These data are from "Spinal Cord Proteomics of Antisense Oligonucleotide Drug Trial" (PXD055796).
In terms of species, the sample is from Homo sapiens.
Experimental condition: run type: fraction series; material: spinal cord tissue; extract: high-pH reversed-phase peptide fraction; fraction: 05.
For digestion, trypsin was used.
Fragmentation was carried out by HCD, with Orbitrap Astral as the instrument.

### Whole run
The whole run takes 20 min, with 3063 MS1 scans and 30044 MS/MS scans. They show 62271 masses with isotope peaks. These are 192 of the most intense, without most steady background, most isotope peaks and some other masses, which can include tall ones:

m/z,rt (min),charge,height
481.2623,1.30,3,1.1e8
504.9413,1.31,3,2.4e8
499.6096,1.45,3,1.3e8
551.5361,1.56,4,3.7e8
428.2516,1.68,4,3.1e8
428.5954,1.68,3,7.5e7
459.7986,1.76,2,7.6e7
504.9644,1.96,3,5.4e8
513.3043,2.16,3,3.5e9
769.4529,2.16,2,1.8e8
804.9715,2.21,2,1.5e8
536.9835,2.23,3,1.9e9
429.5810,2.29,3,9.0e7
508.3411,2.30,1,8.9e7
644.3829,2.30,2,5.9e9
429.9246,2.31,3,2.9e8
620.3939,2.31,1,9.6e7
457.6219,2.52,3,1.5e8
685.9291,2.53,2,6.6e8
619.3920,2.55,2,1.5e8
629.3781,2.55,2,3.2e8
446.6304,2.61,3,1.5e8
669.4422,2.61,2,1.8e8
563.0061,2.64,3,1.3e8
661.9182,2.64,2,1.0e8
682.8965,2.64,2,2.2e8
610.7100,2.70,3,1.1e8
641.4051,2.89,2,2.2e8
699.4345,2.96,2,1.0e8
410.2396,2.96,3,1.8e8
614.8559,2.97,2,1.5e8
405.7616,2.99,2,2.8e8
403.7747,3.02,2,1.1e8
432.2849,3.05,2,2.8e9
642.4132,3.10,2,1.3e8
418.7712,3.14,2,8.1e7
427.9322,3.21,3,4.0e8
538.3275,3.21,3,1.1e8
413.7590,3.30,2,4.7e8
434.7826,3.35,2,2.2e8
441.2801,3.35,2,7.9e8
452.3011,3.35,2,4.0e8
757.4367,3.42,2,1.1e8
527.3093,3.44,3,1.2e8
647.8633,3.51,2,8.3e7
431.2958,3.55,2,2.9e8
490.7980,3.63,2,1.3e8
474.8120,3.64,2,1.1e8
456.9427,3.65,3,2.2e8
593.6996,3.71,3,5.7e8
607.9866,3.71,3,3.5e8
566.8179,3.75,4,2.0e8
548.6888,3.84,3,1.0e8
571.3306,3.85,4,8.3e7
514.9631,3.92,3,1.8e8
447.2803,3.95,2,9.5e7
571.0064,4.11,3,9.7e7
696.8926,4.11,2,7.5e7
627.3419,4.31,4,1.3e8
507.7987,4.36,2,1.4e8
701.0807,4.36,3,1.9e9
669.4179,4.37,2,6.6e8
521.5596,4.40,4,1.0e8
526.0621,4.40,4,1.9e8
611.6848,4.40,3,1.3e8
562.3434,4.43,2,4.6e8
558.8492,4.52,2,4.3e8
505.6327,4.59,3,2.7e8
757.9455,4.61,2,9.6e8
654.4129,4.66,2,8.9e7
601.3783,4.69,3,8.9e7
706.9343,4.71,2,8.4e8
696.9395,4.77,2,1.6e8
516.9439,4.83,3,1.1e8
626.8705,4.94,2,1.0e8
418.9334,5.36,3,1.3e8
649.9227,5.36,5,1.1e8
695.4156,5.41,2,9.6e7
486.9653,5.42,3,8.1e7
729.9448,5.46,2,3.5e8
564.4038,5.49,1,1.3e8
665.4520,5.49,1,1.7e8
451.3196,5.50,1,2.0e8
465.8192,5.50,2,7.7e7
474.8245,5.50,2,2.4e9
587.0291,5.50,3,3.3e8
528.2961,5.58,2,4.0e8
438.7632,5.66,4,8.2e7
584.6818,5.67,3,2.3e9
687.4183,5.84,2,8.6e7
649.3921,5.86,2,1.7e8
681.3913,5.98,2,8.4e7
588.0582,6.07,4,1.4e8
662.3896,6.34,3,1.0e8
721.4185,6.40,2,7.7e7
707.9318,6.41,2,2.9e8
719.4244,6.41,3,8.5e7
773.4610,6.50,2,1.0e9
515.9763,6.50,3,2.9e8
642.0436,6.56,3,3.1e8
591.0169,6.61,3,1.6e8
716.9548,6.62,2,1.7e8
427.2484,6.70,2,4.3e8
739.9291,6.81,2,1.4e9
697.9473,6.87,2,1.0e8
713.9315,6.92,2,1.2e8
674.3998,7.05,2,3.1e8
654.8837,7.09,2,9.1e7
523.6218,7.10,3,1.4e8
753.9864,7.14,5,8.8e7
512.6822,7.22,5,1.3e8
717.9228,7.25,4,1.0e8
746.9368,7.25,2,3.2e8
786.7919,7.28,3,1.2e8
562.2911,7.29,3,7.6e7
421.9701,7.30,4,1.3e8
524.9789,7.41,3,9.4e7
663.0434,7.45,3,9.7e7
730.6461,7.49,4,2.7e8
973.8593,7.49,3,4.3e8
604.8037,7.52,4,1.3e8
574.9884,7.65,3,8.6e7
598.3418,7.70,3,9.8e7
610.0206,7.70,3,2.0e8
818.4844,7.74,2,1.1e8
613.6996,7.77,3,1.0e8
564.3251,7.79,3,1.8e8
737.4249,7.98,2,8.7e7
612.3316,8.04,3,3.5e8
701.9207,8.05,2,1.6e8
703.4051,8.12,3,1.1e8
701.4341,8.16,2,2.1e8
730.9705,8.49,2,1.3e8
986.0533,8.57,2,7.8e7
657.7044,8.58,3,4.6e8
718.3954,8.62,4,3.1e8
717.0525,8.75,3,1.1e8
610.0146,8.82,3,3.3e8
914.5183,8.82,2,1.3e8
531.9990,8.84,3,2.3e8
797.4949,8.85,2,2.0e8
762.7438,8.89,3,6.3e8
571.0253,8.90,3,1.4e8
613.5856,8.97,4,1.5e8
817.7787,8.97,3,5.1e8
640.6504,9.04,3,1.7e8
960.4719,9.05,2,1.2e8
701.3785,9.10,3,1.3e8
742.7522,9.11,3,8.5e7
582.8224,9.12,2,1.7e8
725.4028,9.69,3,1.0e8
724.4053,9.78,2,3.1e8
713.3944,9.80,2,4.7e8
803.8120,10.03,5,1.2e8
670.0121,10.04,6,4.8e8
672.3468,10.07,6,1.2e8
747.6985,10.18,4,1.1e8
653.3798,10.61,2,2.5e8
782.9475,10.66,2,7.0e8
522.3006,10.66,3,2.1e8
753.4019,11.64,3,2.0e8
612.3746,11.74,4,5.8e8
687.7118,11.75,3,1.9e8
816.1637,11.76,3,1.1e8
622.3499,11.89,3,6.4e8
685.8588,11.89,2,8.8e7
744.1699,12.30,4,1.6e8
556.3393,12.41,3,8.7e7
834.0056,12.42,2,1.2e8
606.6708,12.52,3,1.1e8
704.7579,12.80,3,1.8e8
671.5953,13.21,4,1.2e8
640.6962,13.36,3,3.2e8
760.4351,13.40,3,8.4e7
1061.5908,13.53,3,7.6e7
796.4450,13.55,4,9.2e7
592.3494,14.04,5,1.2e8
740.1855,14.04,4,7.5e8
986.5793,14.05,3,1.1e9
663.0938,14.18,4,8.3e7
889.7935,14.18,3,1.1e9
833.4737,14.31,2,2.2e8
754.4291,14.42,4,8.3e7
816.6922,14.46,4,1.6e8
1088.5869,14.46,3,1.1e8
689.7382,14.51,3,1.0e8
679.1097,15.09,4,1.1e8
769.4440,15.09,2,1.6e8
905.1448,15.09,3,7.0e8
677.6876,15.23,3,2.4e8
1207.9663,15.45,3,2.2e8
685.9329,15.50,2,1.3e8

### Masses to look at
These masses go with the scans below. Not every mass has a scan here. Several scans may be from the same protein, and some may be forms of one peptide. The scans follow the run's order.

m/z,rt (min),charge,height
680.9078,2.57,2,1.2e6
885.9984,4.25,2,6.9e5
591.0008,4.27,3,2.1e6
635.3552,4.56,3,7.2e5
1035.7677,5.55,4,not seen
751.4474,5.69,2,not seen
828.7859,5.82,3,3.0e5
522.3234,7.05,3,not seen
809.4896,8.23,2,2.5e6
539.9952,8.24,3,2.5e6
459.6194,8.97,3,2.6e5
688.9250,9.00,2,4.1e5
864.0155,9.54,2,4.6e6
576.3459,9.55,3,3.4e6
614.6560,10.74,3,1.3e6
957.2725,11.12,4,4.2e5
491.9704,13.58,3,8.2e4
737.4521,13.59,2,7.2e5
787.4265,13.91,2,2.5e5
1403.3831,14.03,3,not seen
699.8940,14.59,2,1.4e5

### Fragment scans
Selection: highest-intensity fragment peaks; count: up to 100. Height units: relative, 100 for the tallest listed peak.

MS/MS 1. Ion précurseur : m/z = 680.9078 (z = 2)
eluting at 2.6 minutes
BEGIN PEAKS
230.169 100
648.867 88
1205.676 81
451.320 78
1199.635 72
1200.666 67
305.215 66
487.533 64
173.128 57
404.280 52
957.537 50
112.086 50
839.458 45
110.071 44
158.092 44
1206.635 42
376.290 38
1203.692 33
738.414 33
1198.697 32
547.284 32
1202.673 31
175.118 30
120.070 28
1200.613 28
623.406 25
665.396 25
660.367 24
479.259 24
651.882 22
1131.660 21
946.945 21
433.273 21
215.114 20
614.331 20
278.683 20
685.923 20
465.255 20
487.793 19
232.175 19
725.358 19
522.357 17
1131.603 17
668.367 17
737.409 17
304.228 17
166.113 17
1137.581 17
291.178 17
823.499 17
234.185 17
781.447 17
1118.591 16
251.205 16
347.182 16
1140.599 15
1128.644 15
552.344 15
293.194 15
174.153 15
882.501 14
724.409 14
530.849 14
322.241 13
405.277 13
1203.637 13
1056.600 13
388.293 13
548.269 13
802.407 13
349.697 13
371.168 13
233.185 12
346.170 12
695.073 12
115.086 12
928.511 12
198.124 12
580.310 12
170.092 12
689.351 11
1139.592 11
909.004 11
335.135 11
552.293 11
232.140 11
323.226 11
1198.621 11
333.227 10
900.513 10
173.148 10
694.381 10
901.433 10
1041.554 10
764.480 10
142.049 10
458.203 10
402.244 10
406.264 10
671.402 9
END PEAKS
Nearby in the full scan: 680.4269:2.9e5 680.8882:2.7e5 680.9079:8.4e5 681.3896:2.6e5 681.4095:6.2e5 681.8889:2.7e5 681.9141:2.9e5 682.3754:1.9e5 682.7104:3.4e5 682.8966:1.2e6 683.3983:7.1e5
Call: [+304.2071]-VGGGYTAK[+304.2071]
Match confidence: 95%
Close rivals: n/a
Source protein: Dynamin-like GTPase OPA1, mitochondrial (OPA1, O60313)
Fragment ions:
451.32 y_1
522.36 y_2
623.41 y_3
900.51 y_6
957.54 y_7
404.28 b_1
738.41 b_5
839.46 b_6
882.50 y_6-H2O
376.29 a_1
305.22 whole tag

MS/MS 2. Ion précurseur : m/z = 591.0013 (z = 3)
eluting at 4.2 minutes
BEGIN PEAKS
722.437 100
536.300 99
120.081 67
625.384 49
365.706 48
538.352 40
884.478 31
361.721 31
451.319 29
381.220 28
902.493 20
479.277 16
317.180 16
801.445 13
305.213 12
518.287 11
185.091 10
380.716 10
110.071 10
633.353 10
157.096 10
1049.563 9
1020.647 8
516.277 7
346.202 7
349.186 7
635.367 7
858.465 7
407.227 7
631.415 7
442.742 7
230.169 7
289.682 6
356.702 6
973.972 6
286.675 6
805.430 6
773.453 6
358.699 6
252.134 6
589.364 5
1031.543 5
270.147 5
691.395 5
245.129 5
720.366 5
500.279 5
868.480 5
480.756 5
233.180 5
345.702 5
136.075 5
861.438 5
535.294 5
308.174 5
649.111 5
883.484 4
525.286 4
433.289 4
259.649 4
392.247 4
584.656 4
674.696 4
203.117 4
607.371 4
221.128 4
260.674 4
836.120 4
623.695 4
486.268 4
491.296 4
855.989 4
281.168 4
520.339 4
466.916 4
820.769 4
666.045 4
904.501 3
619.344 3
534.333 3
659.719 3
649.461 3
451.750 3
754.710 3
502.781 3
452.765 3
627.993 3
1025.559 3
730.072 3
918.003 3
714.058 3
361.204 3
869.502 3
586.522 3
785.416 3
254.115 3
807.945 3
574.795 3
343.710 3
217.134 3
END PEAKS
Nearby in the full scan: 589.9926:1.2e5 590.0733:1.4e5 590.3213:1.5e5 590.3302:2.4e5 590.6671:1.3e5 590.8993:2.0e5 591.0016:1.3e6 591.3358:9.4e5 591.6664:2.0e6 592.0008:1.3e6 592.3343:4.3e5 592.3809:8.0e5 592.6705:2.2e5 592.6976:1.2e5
Call: [+304.2071]-SSGPPATFPSSK[+304.2071]
Match confidence: 99%
Close rivals: n/a
Source protein: 2-oxoglutarate dehydrogenase-like, mitochondrial (OGDHL, Q9ULD0)
Fragment ions:
451.32 y_1
538.35 y_2
625.38 y_3
722.44 y_4
361.72 y_4 2+
869.50 y_5
392.25 b_1
479.28 b_2
536.30 b_3
633.35 b_4
801.45 b_6
902.49 b_7
1049.56 b_8
520.34 y_2-H2O
260.67 y_2-H2O 2+
607.37 y_3-H2O
518.29 b_3-H2O
884.48 b_7-H2O
1031.54 b_8-H2O
157.10 internal PS-CO
185.09 internal PS
217.13 internal FP-CO
245.13 internal FP
252.13 internal GPP
270.15 internal PAT
120.08 Imm-F
305.21 whole tag

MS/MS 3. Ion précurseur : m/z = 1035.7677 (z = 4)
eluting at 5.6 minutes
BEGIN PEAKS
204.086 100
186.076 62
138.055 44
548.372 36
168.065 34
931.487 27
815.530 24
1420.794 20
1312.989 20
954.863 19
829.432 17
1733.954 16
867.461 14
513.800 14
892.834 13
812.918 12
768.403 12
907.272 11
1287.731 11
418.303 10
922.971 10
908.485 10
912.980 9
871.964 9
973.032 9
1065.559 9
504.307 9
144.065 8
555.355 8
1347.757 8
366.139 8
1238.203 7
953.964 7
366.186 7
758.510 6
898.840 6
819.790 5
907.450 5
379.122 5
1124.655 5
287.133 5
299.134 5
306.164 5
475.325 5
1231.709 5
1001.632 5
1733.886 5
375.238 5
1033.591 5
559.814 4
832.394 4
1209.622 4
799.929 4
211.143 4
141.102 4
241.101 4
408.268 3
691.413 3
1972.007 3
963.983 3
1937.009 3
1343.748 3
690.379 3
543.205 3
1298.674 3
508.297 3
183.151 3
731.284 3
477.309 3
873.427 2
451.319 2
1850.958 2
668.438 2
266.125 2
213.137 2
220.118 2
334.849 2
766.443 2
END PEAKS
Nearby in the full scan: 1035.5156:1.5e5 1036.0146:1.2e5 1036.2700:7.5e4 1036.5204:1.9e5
Call: [+304.2071]-LHINHNN[+1647.6132]LTESVGPLPK[+304.2071] selected as M+1
Match confidence: 90%
Close rivals: n/a
Source protein: Lumican (LUM, P51884)
Fragment ions:
451.32 y_1
548.37 y_2
758.51 y_4
815.53 y_5
408.27 y_5 2+
1001.63 y_7
1231.71 y_9
418.30 b_1
555.36 b_2
668.44 b_3
1033.59 b_6
1733.95 b_13
867.46 b_13 2+
508.30 b_6-H2O 2+
1343.75 b_9-H2O
138.06 HexNAc fragment oxonium
144.07 HexNAc fragment oxonium
168.07 HexNAc-2H2O oxonium
186.08 HexNAc-H2O oxonium
204.09 HexNAc oxonium
366.14 HexHexNAc oxonium
898.84 Y1 3+
1347.76 Y1 2+
1420.79 Y1+Fuc 2+
183.15 internal PL-CO
211.14 internal PL

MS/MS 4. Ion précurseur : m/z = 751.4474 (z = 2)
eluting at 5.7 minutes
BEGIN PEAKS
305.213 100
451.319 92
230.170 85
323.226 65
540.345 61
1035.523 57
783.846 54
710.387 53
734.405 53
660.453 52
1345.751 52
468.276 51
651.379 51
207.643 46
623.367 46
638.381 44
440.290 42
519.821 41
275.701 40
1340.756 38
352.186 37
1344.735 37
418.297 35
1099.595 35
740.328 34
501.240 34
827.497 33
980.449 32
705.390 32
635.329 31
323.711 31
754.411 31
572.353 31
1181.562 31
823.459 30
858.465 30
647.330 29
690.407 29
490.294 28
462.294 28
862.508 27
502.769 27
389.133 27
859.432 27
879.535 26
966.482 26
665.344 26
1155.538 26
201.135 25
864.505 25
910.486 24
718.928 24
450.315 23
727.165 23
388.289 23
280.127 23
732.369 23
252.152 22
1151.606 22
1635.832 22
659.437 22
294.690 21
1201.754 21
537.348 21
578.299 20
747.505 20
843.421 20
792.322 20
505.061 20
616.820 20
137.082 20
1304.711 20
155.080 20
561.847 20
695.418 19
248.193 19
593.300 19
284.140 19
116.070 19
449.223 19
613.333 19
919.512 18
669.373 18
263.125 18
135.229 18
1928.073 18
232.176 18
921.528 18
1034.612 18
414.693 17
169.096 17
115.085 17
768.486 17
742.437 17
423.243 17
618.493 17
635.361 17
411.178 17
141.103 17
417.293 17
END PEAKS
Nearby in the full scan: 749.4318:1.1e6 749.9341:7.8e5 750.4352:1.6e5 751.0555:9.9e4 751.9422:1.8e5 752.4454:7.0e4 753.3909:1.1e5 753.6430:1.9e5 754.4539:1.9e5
Call: [+304.2071]-YLGIQGDK[+304.2071]
Match confidence: 95%
Close rivals: n/a
Source protein: Thioredoxin reductase 3 (TXNRD3, Q86VQ6)
Fragment ions:
451.32 y_1
623.37 y_3
864.51 y_5
921.53 y_6
1034.61 y_7
468.28 b_1
638.38 b_3
734.41 y_4-NH3
919.51 b_6-NH3
742.44 prec-H2O 2+
305.21 whole tag

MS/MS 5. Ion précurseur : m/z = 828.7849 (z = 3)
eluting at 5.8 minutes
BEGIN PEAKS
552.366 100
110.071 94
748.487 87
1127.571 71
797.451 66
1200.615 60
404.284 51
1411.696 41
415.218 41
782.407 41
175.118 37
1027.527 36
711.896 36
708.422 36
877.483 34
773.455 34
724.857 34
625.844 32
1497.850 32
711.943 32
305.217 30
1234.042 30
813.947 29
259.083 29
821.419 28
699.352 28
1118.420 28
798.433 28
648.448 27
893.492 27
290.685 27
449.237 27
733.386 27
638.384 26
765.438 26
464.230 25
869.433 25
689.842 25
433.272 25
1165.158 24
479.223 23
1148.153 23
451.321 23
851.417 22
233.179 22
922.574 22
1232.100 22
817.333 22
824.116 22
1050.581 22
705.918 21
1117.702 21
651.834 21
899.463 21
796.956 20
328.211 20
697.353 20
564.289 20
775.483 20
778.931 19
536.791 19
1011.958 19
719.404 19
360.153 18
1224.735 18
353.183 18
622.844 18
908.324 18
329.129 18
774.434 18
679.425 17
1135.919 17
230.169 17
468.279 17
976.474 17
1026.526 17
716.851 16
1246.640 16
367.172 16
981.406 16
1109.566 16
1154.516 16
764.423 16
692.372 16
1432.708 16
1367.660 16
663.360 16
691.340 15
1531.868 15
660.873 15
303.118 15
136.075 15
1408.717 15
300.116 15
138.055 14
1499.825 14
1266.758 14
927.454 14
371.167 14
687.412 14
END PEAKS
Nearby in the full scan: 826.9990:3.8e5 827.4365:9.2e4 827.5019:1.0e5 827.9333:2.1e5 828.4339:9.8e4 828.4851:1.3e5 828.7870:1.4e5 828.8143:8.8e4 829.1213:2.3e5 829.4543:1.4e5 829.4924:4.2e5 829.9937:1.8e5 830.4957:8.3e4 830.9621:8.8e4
Call: [+304.2071]-VYAC[+57.0215]EVTHQGLSSPVTK[+304.2071]
Match confidence: 99%
Close rivals: n/a
Source protein: Immunoglobulin kappa constant (IGKC, P01834) (or a close relative)
Fragment ions:
451.32 y_1
552.37 y_2
748.49 y_4
404.28 b_1
638.38 b_3
927.45 b_5
1026.53 b_6
1127.57 b_7
1109.57 b_7-H2O
716.85 b_10-NH3 2+
899.46 a_5
367.17 internal THQ
110.07 Imm-H
136.08 Imm-Y
305.22 whole tag

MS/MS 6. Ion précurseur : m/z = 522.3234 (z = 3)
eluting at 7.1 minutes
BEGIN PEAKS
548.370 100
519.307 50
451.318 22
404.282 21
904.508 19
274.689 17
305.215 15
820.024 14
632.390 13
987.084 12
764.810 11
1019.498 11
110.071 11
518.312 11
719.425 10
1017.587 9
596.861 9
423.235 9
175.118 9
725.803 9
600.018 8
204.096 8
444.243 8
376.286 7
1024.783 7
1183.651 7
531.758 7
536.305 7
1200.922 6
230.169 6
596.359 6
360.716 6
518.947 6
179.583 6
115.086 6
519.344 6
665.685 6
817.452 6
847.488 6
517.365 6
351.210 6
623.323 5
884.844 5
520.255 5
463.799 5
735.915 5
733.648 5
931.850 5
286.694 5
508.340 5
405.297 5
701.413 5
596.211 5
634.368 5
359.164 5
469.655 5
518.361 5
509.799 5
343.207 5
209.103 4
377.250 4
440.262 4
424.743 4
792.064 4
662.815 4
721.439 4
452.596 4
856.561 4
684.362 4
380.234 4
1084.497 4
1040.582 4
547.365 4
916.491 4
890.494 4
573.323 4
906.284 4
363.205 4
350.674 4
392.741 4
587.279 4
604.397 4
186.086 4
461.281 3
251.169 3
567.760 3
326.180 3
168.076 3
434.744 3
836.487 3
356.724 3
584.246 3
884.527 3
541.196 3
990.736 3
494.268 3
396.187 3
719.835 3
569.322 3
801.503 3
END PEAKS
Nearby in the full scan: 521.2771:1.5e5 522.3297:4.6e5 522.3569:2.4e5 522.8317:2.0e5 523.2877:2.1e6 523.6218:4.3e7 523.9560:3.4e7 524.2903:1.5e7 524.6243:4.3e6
Call: [+304.2071]-VDISQGIPK[+304.2071]
Match confidence: 99%
Close rivals: n/a
Source protein: 60S ribosomal export protein NMD3 (NMD3, Q96D46)
Fragment ions:
451.32 y_1
548.37 y_2
274.69 y_2 2+
404.28 b_1
519.31 b_2
632.39 b_3
719.43 b_4
847.49 b_5
904.51 b_6
1017.59 b_7
701.41 b_4-H2O
376.29 a_1
604.40 a_3
305.22 whole tag

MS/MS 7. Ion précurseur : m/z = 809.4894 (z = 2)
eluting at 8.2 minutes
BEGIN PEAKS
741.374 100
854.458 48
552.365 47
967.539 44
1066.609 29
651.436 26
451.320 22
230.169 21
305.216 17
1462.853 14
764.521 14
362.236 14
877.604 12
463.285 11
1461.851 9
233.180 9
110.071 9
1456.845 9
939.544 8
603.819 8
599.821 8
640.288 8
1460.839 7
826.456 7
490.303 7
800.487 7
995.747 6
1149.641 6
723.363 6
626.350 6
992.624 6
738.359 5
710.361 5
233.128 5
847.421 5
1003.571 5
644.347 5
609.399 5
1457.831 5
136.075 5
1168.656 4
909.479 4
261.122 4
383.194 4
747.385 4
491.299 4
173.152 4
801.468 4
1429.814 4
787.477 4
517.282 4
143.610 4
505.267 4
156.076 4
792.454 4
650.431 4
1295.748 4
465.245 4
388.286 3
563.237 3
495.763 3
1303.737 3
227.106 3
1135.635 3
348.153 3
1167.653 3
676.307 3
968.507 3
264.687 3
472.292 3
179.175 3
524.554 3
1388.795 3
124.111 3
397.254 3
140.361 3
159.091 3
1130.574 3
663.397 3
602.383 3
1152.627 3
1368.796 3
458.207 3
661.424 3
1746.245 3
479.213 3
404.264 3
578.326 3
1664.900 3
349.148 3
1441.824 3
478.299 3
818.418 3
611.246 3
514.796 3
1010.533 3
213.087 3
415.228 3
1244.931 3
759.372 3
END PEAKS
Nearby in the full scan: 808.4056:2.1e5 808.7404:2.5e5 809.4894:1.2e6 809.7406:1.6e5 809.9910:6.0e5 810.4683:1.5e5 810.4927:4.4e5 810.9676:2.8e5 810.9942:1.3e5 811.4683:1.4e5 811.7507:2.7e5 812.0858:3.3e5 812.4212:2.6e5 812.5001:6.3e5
Call: [+304.2071]-GTYDILVTK[+304.2071]
Match confidence: 99%
Close rivals: n/a
Source protein: cAMP-dependent protein kinase type II-alpha regulatory subunit (PRKAR2A, P13861)
Fragment ions:
451.32 y_1
552.37 y_2
651.44 y_3
764.52 y_4
877.60 y_5
992.62 y_6
362.24 b_1
463.29 b_2
626.35 b_3
741.37 b_4
854.46 b_5
967.54 b_6
1066.61 b_7
1167.65 b_8
723.36 b_4-H2O
1149.64 b_8-H2O
939.54 a_6
800.49 prec-H2O 2+
505.27 internal YDIL
136.08 Imm-Y
305.22 whole tag
1168.66 b_8 isotope

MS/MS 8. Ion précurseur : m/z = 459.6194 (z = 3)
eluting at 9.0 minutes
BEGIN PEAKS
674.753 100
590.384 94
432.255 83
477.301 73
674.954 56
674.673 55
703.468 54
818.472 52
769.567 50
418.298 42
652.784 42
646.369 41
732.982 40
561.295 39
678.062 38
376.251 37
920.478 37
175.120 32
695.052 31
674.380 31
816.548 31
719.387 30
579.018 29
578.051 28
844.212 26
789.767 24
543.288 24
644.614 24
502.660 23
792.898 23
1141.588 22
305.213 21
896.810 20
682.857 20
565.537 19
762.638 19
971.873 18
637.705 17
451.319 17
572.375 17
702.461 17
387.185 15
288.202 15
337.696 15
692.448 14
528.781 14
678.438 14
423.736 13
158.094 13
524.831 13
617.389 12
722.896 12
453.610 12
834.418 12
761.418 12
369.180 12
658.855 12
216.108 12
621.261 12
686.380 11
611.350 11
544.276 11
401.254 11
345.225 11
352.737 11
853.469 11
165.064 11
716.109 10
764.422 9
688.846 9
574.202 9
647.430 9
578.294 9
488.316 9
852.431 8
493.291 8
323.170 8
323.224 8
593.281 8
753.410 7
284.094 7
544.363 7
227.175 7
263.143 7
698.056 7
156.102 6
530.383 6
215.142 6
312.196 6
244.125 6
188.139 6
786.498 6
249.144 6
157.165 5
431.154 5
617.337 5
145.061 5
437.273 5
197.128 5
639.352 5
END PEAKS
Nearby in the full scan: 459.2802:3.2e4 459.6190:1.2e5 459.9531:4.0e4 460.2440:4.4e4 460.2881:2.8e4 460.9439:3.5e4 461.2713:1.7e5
Call: [+304.2071]-ATLLLESGIR
Match confidence: 99%
Close rivals: n/a
Source protein: Ribosome quality control complex subunit NEMF (NEMF, O60524)
Fragment ions:
175.12 y_1
288.20 y_2
345.23 y_3
432.26 y_4
561.30 y_5
674.38 y_6
337.70 y_6 2+
376.25 b_1
477.30 b_2
590.38 b_3
703.47 b_4
816.55 b_5
158.09 y_1-NH3
543.29 y_5-H2O
544.28 y_5-NH3
572.38 b_3-H2O
453.61 prec-H2O 3+
387.19 internal LESG
305.21 whole tag

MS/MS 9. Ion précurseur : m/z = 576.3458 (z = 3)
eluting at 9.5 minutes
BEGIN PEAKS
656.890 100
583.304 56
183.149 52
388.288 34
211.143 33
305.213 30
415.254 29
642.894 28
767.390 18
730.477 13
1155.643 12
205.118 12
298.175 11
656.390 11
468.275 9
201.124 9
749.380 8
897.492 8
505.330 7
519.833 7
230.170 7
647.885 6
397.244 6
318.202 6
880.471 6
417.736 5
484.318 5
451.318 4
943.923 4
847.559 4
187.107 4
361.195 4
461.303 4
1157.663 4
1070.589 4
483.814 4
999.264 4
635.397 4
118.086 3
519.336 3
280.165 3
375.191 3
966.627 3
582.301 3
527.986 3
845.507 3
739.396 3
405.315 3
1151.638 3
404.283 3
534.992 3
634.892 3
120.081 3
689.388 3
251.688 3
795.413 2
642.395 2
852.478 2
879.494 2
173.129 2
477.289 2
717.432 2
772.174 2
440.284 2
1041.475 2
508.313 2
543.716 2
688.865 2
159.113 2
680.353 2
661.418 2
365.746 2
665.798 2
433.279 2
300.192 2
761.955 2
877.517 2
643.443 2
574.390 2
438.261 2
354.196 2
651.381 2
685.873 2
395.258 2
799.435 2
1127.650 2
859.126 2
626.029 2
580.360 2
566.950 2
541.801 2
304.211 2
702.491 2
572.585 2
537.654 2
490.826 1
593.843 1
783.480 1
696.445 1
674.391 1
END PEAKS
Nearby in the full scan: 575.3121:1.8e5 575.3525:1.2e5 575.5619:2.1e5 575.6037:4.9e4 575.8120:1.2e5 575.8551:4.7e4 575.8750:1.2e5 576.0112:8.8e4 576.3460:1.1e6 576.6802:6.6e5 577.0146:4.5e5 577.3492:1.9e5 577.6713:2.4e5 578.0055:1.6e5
Call: [+304.2071]-YDPSLK[+304.2071]PLSV
Match confidence: 99%
Close rivals: n/a
Source protein: Carbonic anhydrase 2 (CA2, P00918)
Fragment ions:
118.09 y_1
205.12 y_2
318.20 y_3
415.25 y_4
847.56 y_5
468.28 b_1
583.30 b_2
680.35 b_3
767.39 b_4
880.47 b_5
656.89 b_6 2+
761.96 b_8 2+
187.11 y_2-H2O
300.19 y_3-H2O
397.24 y_4-H2O
749.38 b_4-H2O
647.89 b_6-H2O 2+
440.28 a_1
739.40 a_4
852.48 a_5
280.17 internal PSL-H2O
298.18 internal PSL
643.44 internal LK[+304.2071]P
730.48 internal PSLK[+304.2071]
305.21 whole tag

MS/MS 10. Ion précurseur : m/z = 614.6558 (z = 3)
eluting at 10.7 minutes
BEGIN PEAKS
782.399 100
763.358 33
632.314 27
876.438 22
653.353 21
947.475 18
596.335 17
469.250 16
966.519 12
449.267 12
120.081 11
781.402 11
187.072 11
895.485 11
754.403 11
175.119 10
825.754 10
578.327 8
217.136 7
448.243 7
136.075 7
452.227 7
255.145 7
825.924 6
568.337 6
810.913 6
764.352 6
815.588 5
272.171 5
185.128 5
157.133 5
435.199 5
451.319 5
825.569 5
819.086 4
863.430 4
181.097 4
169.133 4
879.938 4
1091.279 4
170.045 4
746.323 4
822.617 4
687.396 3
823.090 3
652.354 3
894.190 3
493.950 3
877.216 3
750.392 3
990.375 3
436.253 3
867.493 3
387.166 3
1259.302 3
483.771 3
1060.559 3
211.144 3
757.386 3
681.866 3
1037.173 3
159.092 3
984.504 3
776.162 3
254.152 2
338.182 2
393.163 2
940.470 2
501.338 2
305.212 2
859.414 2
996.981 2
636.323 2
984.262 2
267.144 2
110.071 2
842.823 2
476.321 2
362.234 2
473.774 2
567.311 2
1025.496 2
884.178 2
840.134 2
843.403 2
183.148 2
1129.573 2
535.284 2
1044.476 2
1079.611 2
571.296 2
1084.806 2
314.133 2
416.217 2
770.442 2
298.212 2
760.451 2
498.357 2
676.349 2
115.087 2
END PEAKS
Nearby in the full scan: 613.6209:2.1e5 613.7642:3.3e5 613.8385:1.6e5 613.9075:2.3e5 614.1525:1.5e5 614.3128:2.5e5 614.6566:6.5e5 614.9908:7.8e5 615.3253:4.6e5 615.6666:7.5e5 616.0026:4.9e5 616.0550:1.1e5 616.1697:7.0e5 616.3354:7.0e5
Call: [+304.2071]-GSFGELALMYNT[-18.0106]PR
Match confidence: 90%
Close rivals: n/a
Source protein: cAMP-dependent protein kinase type II-alpha regulatory subunit (PRKAR2A, P13861) (or a close relative)
Fragment ions:
175.12 y_1
272.17 y_2
469.25 y_4
632.31 y_5
763.36 y_6
876.44 y_7
947.48 y_8
1060.56 y_9
362.23 b_1
449.27 b_2
596.34 b_3
653.35 b_4
782.40 b_5
895.49 b_6
966.52 b_7
1079.61 b_8
255.15 y_2-NH3
338.18 y_3-NH3
452.23 y_4-NH3
746.32 y_6-NH3
859.41 y_7-NH3
578.33 b_3-H2O
568.34 a_3
754.40 a_5
867.49 a_6
157.13 internal LA-CO
181.10 internal T[-18.0106]P
185.13 internal LA
187.07 internal GE
298.21 internal LAL
120.08 Imm-F
136.08 Imm-Y
305.21 whole tag

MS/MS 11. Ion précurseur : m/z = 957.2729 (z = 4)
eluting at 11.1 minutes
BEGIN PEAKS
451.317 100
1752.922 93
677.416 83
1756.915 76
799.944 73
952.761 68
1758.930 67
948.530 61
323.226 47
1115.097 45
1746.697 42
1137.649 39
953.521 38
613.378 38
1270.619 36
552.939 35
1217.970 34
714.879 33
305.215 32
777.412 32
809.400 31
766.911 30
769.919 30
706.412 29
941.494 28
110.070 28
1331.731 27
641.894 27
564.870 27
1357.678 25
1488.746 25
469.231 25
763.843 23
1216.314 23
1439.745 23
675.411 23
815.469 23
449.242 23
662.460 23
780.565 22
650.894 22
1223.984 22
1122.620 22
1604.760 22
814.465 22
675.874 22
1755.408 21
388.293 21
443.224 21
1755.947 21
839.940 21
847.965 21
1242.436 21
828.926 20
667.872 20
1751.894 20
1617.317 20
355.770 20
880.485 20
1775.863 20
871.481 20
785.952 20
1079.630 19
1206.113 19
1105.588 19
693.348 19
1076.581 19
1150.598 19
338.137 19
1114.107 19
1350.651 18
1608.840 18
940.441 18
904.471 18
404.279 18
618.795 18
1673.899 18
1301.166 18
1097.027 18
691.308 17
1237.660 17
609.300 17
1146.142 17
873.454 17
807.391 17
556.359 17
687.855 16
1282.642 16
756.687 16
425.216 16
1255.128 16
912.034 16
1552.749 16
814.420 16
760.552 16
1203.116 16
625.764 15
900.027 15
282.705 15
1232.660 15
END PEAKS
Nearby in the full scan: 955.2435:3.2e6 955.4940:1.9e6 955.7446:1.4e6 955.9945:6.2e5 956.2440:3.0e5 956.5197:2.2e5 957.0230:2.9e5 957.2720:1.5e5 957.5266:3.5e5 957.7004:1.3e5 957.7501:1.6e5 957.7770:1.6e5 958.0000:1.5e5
Call: [+304.2071]-K[+304.2071]LNFNGEGEPEELMVDNWRPAQPLK[+304.2071] selected as M+2
Match confidence: 80%
Close rivals: n/a
Source protein: Carbonic anhydrase 2 (CA2, P00918), if the peptide is right
Fragment ions:
451.32 y_1
282.71 y_2 2+
814.47 y_11 2+
1758.93 y_12
1114.11 y_16 2+
556.36 b_4 2+
613.38 b_5 2+
641.89 b_6 2+
706.41 b_7 2+
847.97 b_10 2+
1206.11 b_16 2+
871.48 y_12-NH3 2+
1105.59 y_16-NH3 2+
305.22 whole tag

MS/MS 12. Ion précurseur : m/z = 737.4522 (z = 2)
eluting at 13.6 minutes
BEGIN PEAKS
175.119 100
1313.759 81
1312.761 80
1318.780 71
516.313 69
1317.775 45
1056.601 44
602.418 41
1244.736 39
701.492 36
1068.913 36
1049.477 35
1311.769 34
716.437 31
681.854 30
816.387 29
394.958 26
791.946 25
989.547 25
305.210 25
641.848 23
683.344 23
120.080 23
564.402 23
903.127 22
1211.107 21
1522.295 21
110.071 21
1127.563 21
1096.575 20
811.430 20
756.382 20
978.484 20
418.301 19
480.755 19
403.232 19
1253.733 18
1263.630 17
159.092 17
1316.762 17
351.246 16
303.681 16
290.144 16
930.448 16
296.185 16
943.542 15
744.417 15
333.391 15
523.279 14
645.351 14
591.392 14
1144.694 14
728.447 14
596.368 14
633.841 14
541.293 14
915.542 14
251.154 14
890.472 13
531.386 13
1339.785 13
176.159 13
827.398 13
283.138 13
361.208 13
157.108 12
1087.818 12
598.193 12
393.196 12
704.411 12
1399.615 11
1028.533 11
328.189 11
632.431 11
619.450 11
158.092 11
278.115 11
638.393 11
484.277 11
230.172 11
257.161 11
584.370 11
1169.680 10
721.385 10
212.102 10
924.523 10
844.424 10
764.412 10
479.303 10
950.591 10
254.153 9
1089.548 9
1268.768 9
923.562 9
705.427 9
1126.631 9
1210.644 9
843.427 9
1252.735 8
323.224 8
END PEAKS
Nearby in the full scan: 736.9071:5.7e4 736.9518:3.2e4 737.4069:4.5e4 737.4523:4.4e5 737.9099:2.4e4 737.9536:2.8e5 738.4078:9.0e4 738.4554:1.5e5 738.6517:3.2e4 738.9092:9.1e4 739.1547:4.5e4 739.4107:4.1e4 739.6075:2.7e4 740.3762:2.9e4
Call: [+304.2071]-LLAVQELLDR
Match confidence: 99%
Close rivals: n/a
Source protein: Endonuclease/exonuclease/phosphatase family domain-containing protein 1 (EEPD1, Q7L9B9)
Fragment ions:
175.12 y_1
290.14 y_2
403.23 y_3
516.31 y_4
645.35 y_5
1056.60 y_9
418.30 b_1
531.39 b_2
602.42 b_3
701.49 b_4
157.11 y_1-H2O
158.09 y_1-NH3
756.38 y_6-NH3
728.45 prec-H2O 2+
484.28 internal QELL

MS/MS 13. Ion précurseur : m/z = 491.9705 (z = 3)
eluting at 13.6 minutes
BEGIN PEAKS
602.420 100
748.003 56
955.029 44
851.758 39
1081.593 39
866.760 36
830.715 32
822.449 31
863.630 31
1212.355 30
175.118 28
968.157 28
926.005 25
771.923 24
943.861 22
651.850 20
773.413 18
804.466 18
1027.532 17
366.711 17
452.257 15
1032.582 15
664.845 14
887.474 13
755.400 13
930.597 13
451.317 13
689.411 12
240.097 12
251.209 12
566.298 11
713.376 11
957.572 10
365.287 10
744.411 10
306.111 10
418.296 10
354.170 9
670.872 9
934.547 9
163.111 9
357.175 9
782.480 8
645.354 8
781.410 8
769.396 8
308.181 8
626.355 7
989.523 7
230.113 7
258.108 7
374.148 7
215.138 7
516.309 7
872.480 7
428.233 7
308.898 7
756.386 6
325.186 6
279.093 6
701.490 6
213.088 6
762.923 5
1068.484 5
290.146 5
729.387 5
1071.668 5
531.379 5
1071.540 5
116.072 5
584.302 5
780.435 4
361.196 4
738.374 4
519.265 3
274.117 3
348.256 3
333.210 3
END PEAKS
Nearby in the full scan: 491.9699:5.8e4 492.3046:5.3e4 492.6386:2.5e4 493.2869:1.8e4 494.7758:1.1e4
The same neutral mass as scan 12, at another charge and at about the same time. Recurring here: that scan's b_1, b_2, b_3, b_4, y_1, y_2, y_4 and y_5.
Call: [+304.2071]-LLAVQELLDR
Match confidence: 99%
Close rivals: n/a
Source protein: Endonuclease/exonuclease/phosphatase family domain-containing protein 1 (EEPD1, Q7L9B9)
Fragment ions:
175.12 y_1
290.15 y_2
516.31 y_4
645.35 y_5
773.41 y_6
872.48 y_7
418.30 b_1
531.38 b_2
602.42 b_3
701.49 b_4
1071.67 b_7
755.40 y_6-H2O
756.39 y_6-NH3
428.23 y_7-NH3 2+
357.18 internal VQE

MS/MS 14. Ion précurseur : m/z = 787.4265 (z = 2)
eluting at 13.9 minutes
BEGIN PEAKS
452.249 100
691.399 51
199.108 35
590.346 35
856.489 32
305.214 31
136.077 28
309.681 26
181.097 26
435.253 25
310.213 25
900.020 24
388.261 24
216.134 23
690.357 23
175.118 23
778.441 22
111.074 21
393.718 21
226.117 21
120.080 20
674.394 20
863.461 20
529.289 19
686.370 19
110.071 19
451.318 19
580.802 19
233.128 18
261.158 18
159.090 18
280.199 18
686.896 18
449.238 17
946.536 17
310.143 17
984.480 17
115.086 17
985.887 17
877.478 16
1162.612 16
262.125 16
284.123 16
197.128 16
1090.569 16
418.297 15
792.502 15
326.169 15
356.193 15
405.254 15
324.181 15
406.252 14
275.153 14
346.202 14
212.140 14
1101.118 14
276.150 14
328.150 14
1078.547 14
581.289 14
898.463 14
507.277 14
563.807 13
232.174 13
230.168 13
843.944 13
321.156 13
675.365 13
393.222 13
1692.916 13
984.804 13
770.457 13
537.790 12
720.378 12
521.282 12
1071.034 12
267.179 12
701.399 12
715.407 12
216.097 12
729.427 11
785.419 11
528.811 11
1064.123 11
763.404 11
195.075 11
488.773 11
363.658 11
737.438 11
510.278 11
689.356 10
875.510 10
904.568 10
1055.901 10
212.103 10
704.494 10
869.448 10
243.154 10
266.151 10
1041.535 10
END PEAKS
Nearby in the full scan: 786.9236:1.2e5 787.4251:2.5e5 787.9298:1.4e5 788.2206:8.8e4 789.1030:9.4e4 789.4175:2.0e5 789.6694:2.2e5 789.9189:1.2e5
Call: no peptide assigned

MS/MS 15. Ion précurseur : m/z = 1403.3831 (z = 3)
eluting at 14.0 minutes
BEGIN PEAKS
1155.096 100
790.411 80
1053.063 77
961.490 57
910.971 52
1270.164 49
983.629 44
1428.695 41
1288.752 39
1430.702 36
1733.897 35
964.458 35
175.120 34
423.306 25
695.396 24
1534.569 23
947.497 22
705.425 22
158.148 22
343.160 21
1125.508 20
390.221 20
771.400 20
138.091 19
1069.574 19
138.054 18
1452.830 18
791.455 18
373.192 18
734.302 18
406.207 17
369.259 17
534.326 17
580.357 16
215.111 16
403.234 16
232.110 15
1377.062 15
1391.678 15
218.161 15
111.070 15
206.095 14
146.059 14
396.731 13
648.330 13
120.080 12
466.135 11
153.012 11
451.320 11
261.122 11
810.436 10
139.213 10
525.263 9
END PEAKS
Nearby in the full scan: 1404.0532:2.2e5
Call: [+304.2071]-YC[+57.0215]VRPNSGIIDPGSTVTVSVMLQPFDYDPNEK[+304.2071] selected as M+1
Match confidence: 90%
Close rivals: n/a
Source protein: Vesicle-associated membrane protein-associated protein A (VAPA, Q9P0L0)
Fragment ions:
451.32 y_1
580.36 y_2
791.46 y_4
1428.70 y_9
790.41 b_11 2+
1733.90 b_13
910.97 b_14 2+
961.49 b_15 2+
343.16 internal PGST
373.19 internal MLQ
120.08 Imm-F

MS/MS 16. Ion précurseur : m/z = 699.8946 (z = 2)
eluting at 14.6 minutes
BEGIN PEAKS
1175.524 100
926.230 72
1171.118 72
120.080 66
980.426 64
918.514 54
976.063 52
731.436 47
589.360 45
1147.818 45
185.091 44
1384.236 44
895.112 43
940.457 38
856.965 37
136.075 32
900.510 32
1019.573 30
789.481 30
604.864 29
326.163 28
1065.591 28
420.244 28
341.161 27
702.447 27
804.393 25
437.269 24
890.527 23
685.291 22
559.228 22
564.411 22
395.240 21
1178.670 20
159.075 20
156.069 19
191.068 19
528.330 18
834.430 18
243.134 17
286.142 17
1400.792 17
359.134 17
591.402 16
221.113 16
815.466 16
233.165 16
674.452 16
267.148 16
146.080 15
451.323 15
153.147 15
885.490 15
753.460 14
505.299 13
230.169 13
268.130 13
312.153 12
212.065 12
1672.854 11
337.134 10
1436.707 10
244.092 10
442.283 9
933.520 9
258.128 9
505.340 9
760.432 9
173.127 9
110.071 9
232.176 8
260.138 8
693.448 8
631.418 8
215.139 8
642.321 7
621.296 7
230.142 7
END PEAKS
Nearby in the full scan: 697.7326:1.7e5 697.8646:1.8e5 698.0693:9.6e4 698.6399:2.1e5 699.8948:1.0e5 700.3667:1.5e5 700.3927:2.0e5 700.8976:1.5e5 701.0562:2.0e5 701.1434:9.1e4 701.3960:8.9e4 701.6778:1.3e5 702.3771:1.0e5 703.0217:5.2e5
Call: [+304.2071]-LGNLSEFLTT
Match confidence: 99%
Close rivals: n/a
Source protein: Phosphorylase b kinase regulatory subunit alpha, liver isoform (PHKA2, P46019)
Fragment ions:
221.11 y_2
589.36 b_3
702.45 b_4
789.48 b_5
918.51 b_6
1065.59 b_7
1178.67 b_8
900.51 b_6-H2O
674.45 a_4
890.53 a_6
120.08 Imm-F

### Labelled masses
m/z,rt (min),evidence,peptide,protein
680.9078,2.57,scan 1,[+304.2071]-VGGGYTAK[+304.2071],OPA1
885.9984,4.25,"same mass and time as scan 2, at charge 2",[+304.2071]-SSGPPATFPSSK[+304.2071],OGDHL
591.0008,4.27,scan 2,[+304.2071]-SSGPPATFPSSK[+304.2071],OGDHL
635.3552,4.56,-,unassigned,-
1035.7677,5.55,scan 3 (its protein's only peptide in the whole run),[+304.2071]-LHINHNN[+1647.6132]LTESVGPLPK[+304.2071] selected as M+1,LUM (rests on one peptide)
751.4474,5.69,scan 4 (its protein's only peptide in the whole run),[+304.2071]-YLGIQGDK[+304.2071],TXNRD3 (rests on one peptide)
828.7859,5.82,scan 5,[+304.2071]-VYAC[+57.0215]EVTHQGLSSPVTK[+304.2071],IGKC (or a close relative)
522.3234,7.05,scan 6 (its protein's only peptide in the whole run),[+304.2071]-VDISQGIPK[+304.2071],NMD3 (rests on one peptide)
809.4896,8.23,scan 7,[+304.2071]-GTYDILVTK[+304.2071],PRKAR2A
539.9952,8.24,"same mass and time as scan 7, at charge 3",[+304.2071]-GTYDILVTK[+304.2071],PRKAR2A
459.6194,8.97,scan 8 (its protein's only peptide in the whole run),[+304.2071]-ATLLLESGIR,NEMF (rests on one peptide)
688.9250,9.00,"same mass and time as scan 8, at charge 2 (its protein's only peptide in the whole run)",[+304.2071]-ATLLLESGIR,NEMF (rests on one peptide)
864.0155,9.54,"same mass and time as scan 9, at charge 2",[+304.2071]-YDPSLK[+304.2071]PLSV,CA2
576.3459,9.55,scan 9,[+304.2071]-YDPSLK[+304.2071]PLSV,CA2
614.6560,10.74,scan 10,[+304.2071]-GSFGELALMYNT[-18.0106]PR,PRKAR2A (or a close relative)
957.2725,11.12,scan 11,[+304.2071]-K[+304.2071]LNFNGEGEPEELMVDNWRPAQPLK[+304.2071] selected as M+2 (uncertain),"CA2, if the peptide is right"
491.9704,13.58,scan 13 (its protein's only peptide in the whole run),[+304.2071]-LLAVQELLDR,EEPD1 (rests on one peptide)
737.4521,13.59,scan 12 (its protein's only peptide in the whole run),[+304.2071]-LLAVQELLDR,EEPD1 (rests on one peptide)
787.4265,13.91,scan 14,unassigned,-
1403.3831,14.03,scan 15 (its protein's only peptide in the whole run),[+304.2071]-YC[+57.0215]VRPNSGIIDPGSTVTVSVMLQPFDYDPNEK[+304.2071] selected as M+1,VAPA (rests on one peptide)
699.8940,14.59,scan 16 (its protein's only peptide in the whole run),[+304.2071]-LGNLSEFLTT,PHKA2 (rests on one peptide)

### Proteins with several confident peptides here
- Scans 7 and 10: 2 peptides of cAMP-dependent protein kinase type II-alpha regulatory subunit (PRKAR2A, P13861). These scans cover residues 182-190 and 204-217 of its 404 residues. 1 of the peptides could also come from a close relative.